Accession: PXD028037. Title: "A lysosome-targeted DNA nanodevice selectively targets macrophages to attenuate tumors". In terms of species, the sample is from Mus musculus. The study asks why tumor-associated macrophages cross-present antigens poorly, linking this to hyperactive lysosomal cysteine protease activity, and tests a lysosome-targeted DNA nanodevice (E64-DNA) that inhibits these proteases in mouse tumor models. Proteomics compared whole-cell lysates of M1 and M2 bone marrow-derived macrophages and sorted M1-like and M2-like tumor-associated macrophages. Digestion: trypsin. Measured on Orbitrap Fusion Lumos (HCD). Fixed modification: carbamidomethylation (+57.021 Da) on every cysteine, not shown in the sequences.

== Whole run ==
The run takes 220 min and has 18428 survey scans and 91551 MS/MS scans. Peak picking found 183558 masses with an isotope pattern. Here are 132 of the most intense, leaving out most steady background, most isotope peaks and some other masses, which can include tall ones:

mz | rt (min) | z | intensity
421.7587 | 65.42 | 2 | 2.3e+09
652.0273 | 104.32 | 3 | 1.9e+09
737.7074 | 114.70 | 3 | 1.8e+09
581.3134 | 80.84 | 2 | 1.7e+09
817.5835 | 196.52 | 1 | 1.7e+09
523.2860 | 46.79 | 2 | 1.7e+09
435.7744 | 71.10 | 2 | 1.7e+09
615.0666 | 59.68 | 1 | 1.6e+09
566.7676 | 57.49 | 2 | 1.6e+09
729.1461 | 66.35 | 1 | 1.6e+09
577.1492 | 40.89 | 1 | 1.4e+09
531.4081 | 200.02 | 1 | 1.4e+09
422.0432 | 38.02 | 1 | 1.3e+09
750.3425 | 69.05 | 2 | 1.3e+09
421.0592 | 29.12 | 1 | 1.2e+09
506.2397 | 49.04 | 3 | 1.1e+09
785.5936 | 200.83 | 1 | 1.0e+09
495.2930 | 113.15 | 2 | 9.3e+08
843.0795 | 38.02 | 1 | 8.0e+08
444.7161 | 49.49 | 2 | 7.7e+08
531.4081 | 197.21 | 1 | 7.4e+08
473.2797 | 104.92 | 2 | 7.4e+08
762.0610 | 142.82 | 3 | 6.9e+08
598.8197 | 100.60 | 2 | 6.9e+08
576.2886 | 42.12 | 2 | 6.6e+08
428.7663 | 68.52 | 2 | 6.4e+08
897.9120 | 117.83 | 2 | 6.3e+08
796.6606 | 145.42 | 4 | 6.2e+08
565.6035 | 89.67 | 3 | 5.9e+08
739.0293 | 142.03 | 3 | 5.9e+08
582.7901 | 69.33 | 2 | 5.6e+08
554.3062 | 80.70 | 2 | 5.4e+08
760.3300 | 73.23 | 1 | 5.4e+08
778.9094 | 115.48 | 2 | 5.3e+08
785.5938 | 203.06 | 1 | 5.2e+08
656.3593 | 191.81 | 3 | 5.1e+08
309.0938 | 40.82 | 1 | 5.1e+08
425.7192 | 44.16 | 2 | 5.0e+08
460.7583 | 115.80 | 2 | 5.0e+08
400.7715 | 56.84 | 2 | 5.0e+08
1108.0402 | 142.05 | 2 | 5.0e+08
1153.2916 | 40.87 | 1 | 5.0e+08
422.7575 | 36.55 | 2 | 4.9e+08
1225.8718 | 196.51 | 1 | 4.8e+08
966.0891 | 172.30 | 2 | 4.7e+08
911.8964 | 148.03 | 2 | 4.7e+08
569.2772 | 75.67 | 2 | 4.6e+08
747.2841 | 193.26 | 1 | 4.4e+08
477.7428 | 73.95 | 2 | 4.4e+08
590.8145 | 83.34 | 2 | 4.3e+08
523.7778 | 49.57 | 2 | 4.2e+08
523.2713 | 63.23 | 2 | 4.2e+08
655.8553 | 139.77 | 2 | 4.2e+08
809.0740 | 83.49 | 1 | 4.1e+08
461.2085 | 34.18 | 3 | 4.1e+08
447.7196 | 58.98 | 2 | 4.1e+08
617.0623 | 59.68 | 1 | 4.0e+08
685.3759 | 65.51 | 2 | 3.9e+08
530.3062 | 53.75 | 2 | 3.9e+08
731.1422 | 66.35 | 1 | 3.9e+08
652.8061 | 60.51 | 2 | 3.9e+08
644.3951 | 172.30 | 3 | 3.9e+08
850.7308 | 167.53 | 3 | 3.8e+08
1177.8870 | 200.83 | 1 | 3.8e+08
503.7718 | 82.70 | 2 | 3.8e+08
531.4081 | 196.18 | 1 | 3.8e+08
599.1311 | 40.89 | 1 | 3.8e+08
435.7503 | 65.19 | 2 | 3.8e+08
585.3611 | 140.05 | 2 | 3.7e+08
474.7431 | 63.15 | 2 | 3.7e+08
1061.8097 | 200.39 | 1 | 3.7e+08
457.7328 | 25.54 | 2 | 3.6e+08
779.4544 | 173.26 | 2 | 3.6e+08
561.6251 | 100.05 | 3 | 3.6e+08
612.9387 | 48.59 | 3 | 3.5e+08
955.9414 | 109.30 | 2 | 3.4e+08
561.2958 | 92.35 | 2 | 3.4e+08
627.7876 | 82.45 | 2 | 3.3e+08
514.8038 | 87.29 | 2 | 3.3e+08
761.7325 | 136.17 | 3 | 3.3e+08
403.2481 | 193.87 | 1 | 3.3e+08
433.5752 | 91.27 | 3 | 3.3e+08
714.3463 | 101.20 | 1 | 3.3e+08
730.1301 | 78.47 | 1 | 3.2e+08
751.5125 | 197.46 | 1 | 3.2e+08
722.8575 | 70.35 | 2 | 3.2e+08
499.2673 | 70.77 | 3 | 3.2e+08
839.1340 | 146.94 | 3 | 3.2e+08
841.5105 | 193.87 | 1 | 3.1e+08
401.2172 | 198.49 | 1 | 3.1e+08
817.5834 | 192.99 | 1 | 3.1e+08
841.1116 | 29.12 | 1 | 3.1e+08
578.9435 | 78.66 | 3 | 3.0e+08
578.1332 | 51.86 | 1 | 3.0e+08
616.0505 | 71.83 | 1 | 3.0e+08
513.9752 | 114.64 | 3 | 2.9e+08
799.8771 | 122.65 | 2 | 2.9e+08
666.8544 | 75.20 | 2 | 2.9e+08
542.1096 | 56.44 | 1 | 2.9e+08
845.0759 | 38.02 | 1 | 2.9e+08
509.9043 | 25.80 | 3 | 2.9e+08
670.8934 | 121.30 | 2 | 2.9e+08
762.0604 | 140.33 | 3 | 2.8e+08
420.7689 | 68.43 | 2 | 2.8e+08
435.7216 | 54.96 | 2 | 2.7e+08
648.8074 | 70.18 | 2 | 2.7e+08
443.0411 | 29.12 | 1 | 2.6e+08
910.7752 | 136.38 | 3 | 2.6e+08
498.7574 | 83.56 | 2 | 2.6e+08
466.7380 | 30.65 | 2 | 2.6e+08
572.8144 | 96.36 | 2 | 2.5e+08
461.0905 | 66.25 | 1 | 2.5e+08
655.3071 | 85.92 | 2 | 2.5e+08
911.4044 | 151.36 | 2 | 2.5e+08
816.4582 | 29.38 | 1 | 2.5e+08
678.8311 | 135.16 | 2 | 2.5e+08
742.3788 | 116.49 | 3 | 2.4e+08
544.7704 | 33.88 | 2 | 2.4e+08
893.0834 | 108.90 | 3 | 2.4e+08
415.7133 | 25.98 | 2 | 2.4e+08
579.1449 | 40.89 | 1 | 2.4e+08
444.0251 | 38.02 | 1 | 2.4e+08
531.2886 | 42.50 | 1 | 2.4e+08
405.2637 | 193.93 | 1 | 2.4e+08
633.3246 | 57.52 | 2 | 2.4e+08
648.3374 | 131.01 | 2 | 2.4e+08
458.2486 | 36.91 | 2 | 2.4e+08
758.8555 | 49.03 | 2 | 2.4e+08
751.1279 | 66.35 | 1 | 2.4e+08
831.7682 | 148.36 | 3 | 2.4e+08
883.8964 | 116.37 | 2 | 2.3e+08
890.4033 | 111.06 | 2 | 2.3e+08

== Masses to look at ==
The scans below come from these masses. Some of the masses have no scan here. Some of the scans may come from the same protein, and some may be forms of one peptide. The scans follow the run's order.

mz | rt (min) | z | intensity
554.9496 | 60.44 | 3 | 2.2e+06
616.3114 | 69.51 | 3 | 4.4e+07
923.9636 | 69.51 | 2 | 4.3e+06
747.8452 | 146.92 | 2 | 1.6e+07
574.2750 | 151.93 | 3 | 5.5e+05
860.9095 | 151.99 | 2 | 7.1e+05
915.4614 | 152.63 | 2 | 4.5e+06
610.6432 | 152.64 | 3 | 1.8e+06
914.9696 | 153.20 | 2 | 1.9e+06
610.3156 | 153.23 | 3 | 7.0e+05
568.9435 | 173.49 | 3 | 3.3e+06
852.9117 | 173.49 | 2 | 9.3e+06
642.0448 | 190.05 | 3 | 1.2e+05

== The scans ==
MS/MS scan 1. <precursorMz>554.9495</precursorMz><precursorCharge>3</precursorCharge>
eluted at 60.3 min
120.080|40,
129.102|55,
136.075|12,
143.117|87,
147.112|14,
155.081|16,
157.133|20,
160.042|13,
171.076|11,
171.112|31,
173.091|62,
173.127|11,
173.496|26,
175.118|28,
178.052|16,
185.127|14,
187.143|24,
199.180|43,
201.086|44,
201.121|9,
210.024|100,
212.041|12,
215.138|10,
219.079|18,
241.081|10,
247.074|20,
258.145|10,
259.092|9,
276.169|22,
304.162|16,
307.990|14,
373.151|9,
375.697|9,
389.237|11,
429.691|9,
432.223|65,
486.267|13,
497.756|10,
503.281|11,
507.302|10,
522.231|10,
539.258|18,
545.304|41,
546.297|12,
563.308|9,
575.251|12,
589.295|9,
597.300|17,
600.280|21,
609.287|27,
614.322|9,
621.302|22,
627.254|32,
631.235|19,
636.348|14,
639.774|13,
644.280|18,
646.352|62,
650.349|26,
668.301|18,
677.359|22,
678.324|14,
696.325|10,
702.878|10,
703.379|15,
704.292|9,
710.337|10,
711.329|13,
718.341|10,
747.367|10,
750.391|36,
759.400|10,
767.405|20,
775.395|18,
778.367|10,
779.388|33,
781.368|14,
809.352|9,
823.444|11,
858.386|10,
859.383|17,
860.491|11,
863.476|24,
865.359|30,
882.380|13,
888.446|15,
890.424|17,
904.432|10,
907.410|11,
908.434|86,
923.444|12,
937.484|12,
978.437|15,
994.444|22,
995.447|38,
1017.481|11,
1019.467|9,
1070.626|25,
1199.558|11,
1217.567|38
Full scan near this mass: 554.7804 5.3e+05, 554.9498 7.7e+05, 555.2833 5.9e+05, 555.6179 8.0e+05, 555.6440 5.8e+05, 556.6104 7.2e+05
Assignment: AVFKPTDEETIQER
Posterior probability: 0.99
Next best: -
From: Interferon-inducible GTPase 1 (Iigp1, Q9QZ85)
Explained peaks: y1 (175.118), y2 (304.162), y3 (432.223), y4 (545.304), y5 (646.352), y6 (775.395), y7 (904.432), y8 (1019.467), y10 (1217.567), y10(2+) (609.287), b2 (171.112), b7 (759.400), b8 (888.446), b9 (1017.481), y10-H2O (1199.558), y10-H2O(2+) (600.280), a2 (143.117), immonium F (120.080)

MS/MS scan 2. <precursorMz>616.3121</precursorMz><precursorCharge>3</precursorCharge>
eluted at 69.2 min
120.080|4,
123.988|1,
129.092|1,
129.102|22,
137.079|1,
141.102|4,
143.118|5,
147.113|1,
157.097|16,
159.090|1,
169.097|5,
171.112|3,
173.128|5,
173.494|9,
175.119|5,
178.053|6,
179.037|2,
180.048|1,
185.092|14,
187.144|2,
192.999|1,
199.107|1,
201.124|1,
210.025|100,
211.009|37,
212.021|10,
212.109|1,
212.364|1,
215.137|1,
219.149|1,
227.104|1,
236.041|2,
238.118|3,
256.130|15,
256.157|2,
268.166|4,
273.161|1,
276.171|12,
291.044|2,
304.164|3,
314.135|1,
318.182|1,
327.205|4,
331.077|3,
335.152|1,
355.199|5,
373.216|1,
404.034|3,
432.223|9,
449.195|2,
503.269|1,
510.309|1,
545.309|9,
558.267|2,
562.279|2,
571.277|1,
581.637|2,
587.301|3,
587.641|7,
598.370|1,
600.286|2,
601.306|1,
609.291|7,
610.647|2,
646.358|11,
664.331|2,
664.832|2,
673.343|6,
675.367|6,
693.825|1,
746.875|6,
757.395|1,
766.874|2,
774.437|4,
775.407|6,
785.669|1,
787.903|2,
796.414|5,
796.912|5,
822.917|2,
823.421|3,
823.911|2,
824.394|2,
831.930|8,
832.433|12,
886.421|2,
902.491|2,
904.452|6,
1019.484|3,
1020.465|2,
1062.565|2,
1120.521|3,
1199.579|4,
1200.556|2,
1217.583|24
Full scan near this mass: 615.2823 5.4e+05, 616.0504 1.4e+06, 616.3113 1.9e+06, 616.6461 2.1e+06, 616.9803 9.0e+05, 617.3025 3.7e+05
Compared with scan 1, this peptide measures about 184.09 Da heavier. Shared peaks include that scan's y3, y4, y5, y6, y7, y8, y10 and y10(2+). Moved by the same mass: scan 1's b2 to 355.199 (b4 here).
Assignment: SPAVFKPTDEETIQER
Posterior probability: 0.99
Next best: -
From: Interferon-inducible GTPase 1 (Iigp1, Q9QZ85)
Explained peaks: y1 (175.119), y2 (304.164), y3 (432.223), y4 (545.309), y4(2+) (273.161), y5 (646.358), y6 (775.407), y7 (904.452), y8 (1019.484), y9 (1120.521), y10 (1217.583), y10(2+) (609.291), y11(2+) (673.343), y12(2+) (746.875), y13(2+) (796.414), y14(2+) (831.930), b2 (185.092), b3 (256.130), b4 (355.199), b11(2+) (601.306), y6-H2O (757.395), y7-H2O (886.421), y10-H2O (1199.579), y10-NH3 (1200.556), y10-H2O(2+) (600.286), y11-H2O(2+) (664.331), y11-NH3(2+) (664.832), y13-NH3(2+) (787.903), y14-H2O(2+) (822.917), y14-NH3(2+) (823.421), b3-H2O (238.118), a2 (157.097), a4 (327.205), p-NH3(3+) (610.647), PAV internal (268.166), PTD internal (314.135), AVF internal (318.182), immonium F (120.080), y13(2+)+i (796.912), y14(2+)+i (832.433)

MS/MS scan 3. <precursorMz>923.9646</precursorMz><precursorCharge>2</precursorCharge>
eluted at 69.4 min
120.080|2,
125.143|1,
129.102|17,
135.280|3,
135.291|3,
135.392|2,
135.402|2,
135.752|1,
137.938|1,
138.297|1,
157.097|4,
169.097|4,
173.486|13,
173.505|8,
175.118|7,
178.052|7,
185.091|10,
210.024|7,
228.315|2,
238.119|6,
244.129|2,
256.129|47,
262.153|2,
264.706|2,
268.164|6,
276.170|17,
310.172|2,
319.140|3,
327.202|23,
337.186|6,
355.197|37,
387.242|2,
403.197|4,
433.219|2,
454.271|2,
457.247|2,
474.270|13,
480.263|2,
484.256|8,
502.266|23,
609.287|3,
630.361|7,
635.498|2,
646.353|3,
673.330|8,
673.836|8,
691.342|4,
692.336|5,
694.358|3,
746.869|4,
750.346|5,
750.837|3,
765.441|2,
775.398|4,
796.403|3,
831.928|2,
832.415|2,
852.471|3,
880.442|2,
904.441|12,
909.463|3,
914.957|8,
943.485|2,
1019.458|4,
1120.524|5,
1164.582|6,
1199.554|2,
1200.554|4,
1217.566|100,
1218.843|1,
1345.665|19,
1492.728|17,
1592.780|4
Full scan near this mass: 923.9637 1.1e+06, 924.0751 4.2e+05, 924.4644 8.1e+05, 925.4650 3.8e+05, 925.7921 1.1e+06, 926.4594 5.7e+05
The same neutral mass as scan 2, at another charge and at about the same time. The peaks in common include that scan's y7, y9, y10, y10(2+), y11(2+), y12(2+), y13(2+) and y14(2+).
Assignment: SPAVFKPTDEETIQER
Posterior probability: 0.99
Next best: -
From: Interferon-inducible GTPase 1 (Iigp1, Q9QZ85)
Explained peaks: y1 (175.118), y5 (646.353), y6 (775.398), y7 (904.441), y8 (1019.458), y9 (1120.524), y10 (1217.566), y10(2+) (609.287), y11 (1345.665), y11(2+) (673.330), y12 (1492.728), y12(2+) (746.869), y13(2+) (796.403), y14(2+) (831.928), y15(2+) (880.442), b2 (185.091), b3 (256.129), b4 (355.197), b5 (502.266), b6 (630.361), b9 (943.485), y10-H2O (1199.554), y10-NH3 (1200.554), b3-H2O (238.119), b4-H2O (337.186), b5-H2O (484.256), a2 (157.097), a4 (327.202), a5 (474.270), p-H2O(2+) (914.957), PA internal (169.097), PAV internal (268.164), FK internal (276.170), immonium F (120.080), y11(2+)+i (673.836)

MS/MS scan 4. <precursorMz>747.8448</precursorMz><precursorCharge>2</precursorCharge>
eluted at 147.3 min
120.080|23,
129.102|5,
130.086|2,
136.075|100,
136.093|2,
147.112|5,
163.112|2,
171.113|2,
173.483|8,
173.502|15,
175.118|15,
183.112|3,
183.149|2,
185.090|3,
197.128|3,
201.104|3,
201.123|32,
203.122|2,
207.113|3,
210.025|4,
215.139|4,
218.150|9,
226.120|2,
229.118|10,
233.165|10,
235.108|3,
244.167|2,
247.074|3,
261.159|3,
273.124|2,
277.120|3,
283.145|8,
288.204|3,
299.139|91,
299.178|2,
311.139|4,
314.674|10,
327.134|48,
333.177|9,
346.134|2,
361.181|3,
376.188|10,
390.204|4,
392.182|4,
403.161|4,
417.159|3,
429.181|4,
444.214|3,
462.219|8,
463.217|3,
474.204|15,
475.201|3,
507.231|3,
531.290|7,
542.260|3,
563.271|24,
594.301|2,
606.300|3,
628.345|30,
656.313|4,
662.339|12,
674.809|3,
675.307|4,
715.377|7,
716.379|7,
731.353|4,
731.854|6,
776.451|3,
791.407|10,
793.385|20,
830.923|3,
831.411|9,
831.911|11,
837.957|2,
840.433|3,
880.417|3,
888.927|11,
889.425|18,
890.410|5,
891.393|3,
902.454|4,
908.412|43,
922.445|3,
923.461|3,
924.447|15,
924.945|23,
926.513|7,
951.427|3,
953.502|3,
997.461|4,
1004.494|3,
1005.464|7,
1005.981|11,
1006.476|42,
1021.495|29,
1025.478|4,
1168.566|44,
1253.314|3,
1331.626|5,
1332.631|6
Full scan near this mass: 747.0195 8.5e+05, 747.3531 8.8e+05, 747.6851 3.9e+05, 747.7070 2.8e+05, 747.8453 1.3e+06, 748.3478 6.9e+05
Assignment: YYFLDMVTEDAK
Posterior probability: 0.99
Next best: -
From: Interferon-inducible GTPase 1 (Iigp1, Q9QZ85)
Explained peaks: y1 (147.112), y2 (218.150), y3 (333.177), y4 (462.219), y5 (563.271), y6 (662.339), y7 (793.385), y8 (908.412), y9 (1021.495), y10 (1168.566), y11 (1331.626), b2 (327.134), b3 (474.204), y1-H2O (129.102), y1-NH3 (130.086), y2-NH3 (201.123), y4-H2O (444.214), y8-H2O (890.410), y8-NH3 (891.393), a2 (299.139), LD internal (229.118), FL-CO internal (233.165), DM internal (247.074), FL internal (261.159), YF-CO internal (283.145), YF internal (311.139), FLD internal (376.188), FLDM internal (507.231), immonium F (120.080), immonium Y (136.075), y11+i (1332.631)

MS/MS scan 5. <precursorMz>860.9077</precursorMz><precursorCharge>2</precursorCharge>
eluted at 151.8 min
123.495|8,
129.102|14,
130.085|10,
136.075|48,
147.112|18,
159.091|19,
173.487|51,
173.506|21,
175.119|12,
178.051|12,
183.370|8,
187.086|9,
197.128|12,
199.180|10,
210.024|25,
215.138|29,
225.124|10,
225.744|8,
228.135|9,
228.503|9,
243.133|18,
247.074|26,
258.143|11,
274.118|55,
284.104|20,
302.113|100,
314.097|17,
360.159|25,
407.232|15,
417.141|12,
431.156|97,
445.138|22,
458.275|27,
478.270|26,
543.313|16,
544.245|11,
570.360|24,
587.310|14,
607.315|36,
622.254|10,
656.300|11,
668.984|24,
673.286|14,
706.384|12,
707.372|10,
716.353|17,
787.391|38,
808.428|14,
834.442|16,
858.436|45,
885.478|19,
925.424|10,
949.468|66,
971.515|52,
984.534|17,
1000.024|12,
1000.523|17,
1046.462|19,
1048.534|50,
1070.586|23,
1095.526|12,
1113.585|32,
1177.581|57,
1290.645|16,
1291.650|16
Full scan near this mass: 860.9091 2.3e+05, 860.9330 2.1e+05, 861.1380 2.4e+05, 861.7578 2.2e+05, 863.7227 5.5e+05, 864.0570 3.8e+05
Assignment: DWEIEVDQVEAM[+15.9949]IK
Posterior probability: 0.99
Next best: -
From: Interferon-inducible GTPase 1 (Iigp1, Q9QZ85)
Explained peaks: y1 (147.112), y3 (407.232), y4 (478.270), y5 (607.315), y6 (706.384), y7 (834.442), y8 (949.468), y9 (1048.534), y10 (1177.581), y11 (1290.645), b2 (302.113), b3 (431.156), b4 (544.245), b5 (673.286), y1-H2O (129.102), y1-NH3 (130.085), y5-CH4SO (543.313), y9-CH4SO (984.534), y10-CH4SO (1113.585), b2-H2O (284.104), a2 (274.118), EI-CO internal (215.138), EI-H2O internal (225.124), QV internal (228.135), EI internal (243.133), immonium W (159.091), y11+i (1291.650)
Probable second peptide in the scan: DMLYQVLAAEEPSVR (2+), giving y1 (175.119), b2 (247.074), b3 (360.159), y4 (458.275), y7 (787.391), y8 (858.436), y9 (971.515), y10 (1070.586)

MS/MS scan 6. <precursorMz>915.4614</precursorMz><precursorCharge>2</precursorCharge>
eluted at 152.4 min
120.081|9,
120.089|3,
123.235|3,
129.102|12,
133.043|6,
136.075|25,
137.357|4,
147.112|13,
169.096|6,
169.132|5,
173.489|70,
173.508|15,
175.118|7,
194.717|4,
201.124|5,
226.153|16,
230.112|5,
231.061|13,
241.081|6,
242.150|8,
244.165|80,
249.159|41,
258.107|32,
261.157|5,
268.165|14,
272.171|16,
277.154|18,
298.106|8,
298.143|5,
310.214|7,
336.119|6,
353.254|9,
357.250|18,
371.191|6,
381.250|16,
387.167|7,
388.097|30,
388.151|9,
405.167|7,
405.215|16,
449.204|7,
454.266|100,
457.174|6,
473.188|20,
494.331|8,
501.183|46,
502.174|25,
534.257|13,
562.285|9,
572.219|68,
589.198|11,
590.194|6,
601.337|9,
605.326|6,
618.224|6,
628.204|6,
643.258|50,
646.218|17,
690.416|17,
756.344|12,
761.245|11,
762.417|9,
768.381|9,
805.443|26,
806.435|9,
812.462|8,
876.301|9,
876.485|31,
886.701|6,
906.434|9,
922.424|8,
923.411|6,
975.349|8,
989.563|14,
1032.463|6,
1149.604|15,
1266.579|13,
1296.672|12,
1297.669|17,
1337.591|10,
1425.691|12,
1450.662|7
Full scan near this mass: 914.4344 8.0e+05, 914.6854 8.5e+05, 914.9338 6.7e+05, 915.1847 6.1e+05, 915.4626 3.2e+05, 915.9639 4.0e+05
Assignment: YIQEFCLAN[+0.9840]GYLLPK
Posterior probability: 0.99
Next best: -
From: Interferon-inducible GTPase 1 (Iigp1, Q9QZ85)
Explained peaks: y1 (147.112), y2 (244.165), y3 (357.250), y6 (690.416), y7 (805.443), y8 (876.485), y9 (989.563), y10 (1149.604), y11 (1296.672), y12 (1425.691), b2 (277.154), b3 (405.215), b4 (534.257), y1-H2O (129.102), y2-H2O (226.153), y13-H2O(2+) (768.381), a2 (249.159), N[+0.9840]GY internal (336.119), IQE internal (371.191), N[+0.9840]GYL internal (449.204), immonium F (120.081), immonium C(cam) (133.043), immonium Y (136.075), y11+i (1297.669)

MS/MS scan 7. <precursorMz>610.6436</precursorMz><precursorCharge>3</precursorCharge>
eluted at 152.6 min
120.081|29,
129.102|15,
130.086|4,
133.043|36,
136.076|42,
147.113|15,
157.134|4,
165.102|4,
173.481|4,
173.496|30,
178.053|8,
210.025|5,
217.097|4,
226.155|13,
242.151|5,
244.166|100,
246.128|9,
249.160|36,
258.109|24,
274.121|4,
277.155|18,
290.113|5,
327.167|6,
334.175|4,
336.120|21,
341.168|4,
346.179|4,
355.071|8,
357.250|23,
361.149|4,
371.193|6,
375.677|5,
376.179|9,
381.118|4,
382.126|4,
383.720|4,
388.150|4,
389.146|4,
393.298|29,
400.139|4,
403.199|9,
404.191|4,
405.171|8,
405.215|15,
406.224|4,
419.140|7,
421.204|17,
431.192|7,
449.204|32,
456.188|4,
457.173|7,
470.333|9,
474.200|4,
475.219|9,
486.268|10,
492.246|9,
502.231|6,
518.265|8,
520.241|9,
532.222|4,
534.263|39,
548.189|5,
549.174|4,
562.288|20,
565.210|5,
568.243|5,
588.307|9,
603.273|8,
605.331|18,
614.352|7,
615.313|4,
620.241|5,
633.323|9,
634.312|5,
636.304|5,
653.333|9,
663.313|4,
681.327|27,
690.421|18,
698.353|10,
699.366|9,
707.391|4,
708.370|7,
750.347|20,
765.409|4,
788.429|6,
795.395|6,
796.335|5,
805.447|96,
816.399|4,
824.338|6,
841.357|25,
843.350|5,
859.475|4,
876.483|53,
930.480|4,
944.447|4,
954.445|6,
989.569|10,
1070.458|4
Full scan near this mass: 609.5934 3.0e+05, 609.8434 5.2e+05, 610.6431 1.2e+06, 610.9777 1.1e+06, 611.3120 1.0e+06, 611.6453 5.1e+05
The same neutral mass as scan 6, at another charge and at about the same time. The peaks in common include that scan's b4, y1, y2, y3, y6, y7, y8 and y9.
Assignment: YIQEFCLAN[+0.9840]GYLLPK
Posterior probability: 0.99
Next best: -
From: Interferon-inducible GTPase 1 (Iigp1, Q9QZ85)
Explained peaks: y1 (147.113), y2 (244.166), y3 (357.250), y4 (470.333), y6 (690.421), y7 (805.447), y8 (876.483), y9 (989.569), b2 (277.155), b3 (405.215), b4 (534.263), b5 (681.327), b6 (841.357), b7 (954.445), y1-H2O (129.102), y1-NH3 (130.086), y2-H2O (226.155), y7-NH3 (788.429), b5-H2O (663.313), b6-NH3 (824.338), a2 (249.160), a5 (653.333), IQ internal (242.151), CL-CO internal (246.128), QE internal (258.109), CL internal (274.121), GYL internal (334.175), N[+0.9840]GY internal (336.120), IQE internal (371.193), N[+0.9840]GYL internal (449.204), IQEF internal (518.265), QEFC internal (565.210), immonium F (120.081), immonium C(cam) (133.043), immonium Y (136.076)

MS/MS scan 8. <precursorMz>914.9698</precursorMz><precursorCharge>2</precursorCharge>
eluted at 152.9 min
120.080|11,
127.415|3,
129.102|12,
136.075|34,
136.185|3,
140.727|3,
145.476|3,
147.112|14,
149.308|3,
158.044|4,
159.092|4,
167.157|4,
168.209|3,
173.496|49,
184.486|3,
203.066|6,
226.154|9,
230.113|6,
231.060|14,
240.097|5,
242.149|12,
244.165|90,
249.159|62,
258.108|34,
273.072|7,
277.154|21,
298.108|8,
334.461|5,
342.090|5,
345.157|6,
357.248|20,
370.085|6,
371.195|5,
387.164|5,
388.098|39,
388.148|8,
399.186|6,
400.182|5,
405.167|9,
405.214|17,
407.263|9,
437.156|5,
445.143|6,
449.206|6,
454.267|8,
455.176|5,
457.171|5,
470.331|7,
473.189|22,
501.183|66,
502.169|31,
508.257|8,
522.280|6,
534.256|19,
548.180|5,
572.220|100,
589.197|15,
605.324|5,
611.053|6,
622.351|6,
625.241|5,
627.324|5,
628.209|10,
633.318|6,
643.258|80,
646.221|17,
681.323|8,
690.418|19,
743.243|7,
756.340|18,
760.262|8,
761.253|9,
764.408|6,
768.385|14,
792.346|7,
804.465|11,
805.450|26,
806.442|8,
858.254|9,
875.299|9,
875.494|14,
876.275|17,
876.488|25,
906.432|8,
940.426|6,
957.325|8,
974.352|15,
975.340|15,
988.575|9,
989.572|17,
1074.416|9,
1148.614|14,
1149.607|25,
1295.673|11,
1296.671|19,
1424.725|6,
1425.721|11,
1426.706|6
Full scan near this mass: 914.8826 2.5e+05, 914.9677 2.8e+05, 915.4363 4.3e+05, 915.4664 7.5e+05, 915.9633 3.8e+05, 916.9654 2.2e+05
Against scan 6, this peptide measures about 0.98 Da lighter. Shared peaks include scan 6's b2, b3, b4, y1, y2, y3 and y6. Shifted by that mass: scan 6's y7 to 804.465, y8 to 875.494, y9 to 988.575, y10 to 1148.614, y11 to 1295.673.
Assignment: YIQEFCLANGYLLPK
Posterior probability: 0.99
Next best: -
From: Interferon-inducible GTPase 1 (Iigp1, Q9QZ85)
Explained peaks: y1 (147.112), y2 (244.165), y3 (357.248), y4 (470.331), y6 (690.418), y7 (804.465), y8 (875.494), y9 (988.575), y10 (1148.614), y11 (1295.673), y12 (1424.725), b2 (277.154), b3 (405.214), b4 (534.256), b5 (681.323), y1-H2O (129.102), y2-H2O (226.154), y13-NH3(2+) (768.385), a2 (249.159), CLA internal (345.157), IQE internal (371.195), immonium F (120.080), immonium Y (136.075)

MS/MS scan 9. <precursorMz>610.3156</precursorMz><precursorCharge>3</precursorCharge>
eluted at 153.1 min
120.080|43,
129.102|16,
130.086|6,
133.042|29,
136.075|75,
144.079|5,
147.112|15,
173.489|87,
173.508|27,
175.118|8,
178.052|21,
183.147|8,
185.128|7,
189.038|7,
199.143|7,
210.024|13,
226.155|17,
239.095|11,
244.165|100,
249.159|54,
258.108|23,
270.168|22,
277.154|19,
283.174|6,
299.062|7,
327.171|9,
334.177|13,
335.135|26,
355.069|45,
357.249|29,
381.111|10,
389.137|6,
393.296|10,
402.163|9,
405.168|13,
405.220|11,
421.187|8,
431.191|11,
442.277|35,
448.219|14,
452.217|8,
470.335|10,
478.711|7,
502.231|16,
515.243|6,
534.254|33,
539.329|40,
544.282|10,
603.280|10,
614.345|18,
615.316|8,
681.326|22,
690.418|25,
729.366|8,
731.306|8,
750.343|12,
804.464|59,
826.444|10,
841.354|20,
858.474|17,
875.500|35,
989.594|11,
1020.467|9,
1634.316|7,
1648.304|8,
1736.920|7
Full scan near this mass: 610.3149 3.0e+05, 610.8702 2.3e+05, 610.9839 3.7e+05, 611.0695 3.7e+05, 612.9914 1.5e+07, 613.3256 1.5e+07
Same neutral mass as scan 8, at another charge and at about the same time. Shared peaks include scan 8's b5, y1, y2, y3, y4, y6, y7 and y8.
Assignment: YIQEFCLANGYLLPK
Posterior probability: 0.99
Next best: -
From: Interferon-inducible GTPase 1 (Iigp1, Q9QZ85)
Explained peaks: y1 (147.112), y2 (244.165), y3 (357.249), y4 (470.335), y6 (690.418), y7 (804.464), y8 (875.500), b2 (277.154), b3 (405.220), b4 (534.254), b5 (681.326), b6 (841.354), y1-H2O (129.102), y1-NH3 (130.086), y2-H2O (226.155), y8-NH3 (858.474), a2 (249.159), LA internal (185.128), QE internal (258.108), GYL internal (334.177), NGY internal (335.135), NGYL internal (448.219), immonium F (120.080), immonium C(cam) (133.042), immonium Y (136.075)

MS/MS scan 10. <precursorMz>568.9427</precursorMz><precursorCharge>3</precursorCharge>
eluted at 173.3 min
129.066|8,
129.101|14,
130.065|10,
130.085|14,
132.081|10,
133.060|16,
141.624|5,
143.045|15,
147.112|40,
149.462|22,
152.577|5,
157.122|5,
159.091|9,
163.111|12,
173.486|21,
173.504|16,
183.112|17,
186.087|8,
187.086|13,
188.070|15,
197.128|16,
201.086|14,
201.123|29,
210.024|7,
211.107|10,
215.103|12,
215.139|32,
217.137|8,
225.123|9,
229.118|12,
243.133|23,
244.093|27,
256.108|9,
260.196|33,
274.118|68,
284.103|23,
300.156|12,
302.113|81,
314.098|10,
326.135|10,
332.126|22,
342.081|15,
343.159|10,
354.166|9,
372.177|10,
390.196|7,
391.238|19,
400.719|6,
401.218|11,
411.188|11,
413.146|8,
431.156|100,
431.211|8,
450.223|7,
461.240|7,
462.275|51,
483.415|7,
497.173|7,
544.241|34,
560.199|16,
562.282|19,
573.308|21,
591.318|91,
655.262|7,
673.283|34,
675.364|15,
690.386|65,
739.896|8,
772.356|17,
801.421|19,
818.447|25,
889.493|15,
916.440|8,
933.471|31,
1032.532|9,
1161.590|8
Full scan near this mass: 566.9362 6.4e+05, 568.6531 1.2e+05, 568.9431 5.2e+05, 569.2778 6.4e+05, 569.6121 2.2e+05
Relative to scan 5, this peptide measures about 15.99 Da lighter. Shared peaks include that scan's b2, b3, b4, b5 and y1. Shifted by that mass: that scan's y3 to 391.238, y4 to 462.275, y5 to 591.318, y6 to 690.386, y7 to 818.447.
Assignment: DWEIEVDQVEAMIK
Posterior probability: 0.99
Next best: -
From: Interferon-inducible GTPase 1 (Iigp1, Q9QZ85)
Explained peaks: y1 (147.112), y2 (260.196), y3 (391.238), y4 (462.275), y5 (591.318), y6 (690.386), y7 (818.447), y8 (933.471), y9 (1032.532), y10 (1161.590), b2 (302.113), b3 (431.156), b4 (544.241), b5 (673.283), b6 (772.356), y1-H2O (129.101), y1-NH3 (130.085), y5-H2O (573.308), y7-NH3 (801.421), y7-H2O(2+) (400.719), y8-NH3 (916.440), b2-H2O (284.103), b3-H2O (413.146), a2 (274.118), EA internal (201.086), EV-CO internal (201.123), EV-H2O internal (211.107), VD internal (215.103), EI-CO internal (215.139), EI-H2O internal (225.123), EV internal (229.118), EI internal (243.133), DQ internal (244.093), VEA internal (300.156), EAM internal (332.126), VDQ internal (343.159), EIE-H2O internal (354.166), EIE internal (372.177), immonium W (159.091)

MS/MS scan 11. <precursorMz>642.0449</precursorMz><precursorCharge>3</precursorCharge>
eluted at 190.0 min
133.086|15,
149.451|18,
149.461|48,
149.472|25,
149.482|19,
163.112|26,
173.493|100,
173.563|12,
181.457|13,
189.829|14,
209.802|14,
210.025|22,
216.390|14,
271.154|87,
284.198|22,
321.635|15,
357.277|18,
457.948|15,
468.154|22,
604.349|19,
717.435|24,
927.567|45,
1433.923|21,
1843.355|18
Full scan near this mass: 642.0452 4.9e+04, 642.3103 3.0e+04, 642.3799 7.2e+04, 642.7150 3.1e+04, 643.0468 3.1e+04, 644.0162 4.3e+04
Assignment: GLLALEGELTPILVQMVK
Posterior probability: 0.60
Next best: -
From: Inositol hexakisphosphate and diphosphoinositol-pentakisphosphate kinase 2 (Ppip5k2, Q6ZQB6) (or a close relative), if the peptide is right
Explained peaks: y5 (604.349), y6 (717.435), y8 (927.567), b3 (284.198)

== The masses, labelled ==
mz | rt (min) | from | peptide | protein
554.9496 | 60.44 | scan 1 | AVFKPTDEETIQER | Iigp1
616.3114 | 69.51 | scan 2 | SPAVFKPTDEETIQER | Iigp1
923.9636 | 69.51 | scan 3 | SPAVFKPTDEETIQER | Iigp1
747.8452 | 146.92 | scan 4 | YYFLDMVTEDAK | Iigp1
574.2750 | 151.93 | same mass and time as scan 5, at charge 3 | DWEIEVDQVEAM[+15.9949]IK | Iigp1
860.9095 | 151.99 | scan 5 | DWEIEVDQVEAM[+15.9949]IK | Iigp1
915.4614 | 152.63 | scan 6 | YIQEFCLAN[+0.9840]GYLLPK | Iigp1
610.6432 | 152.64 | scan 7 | YIQEFCLAN[+0.9840]GYLLPK | Iigp1
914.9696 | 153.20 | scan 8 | YIQEFCLANGYLLPK | Iigp1
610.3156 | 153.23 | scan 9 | YIQEFCLANGYLLPK | Iigp1
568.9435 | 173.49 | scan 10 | DWEIEVDQVEAMIK | Iigp1
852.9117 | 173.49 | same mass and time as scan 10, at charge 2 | DWEIEVDQVEAMIK | Iigp1
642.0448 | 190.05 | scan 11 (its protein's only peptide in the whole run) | GLLALEGELTPILVQMVK (uncertain) | Ppip5k2 (or a close relative), if the peptide is right (rests on one peptide)

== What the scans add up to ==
- Scans 1, 2, 3, 4, 5, 6, 7, 8, 9 and 10: 5 peptides of Interferon-inducible GTPase 1 (Iigp1, Q9QZ85). These scans cover residues 333-362, 366-380 and 392-403 of its 413 residues.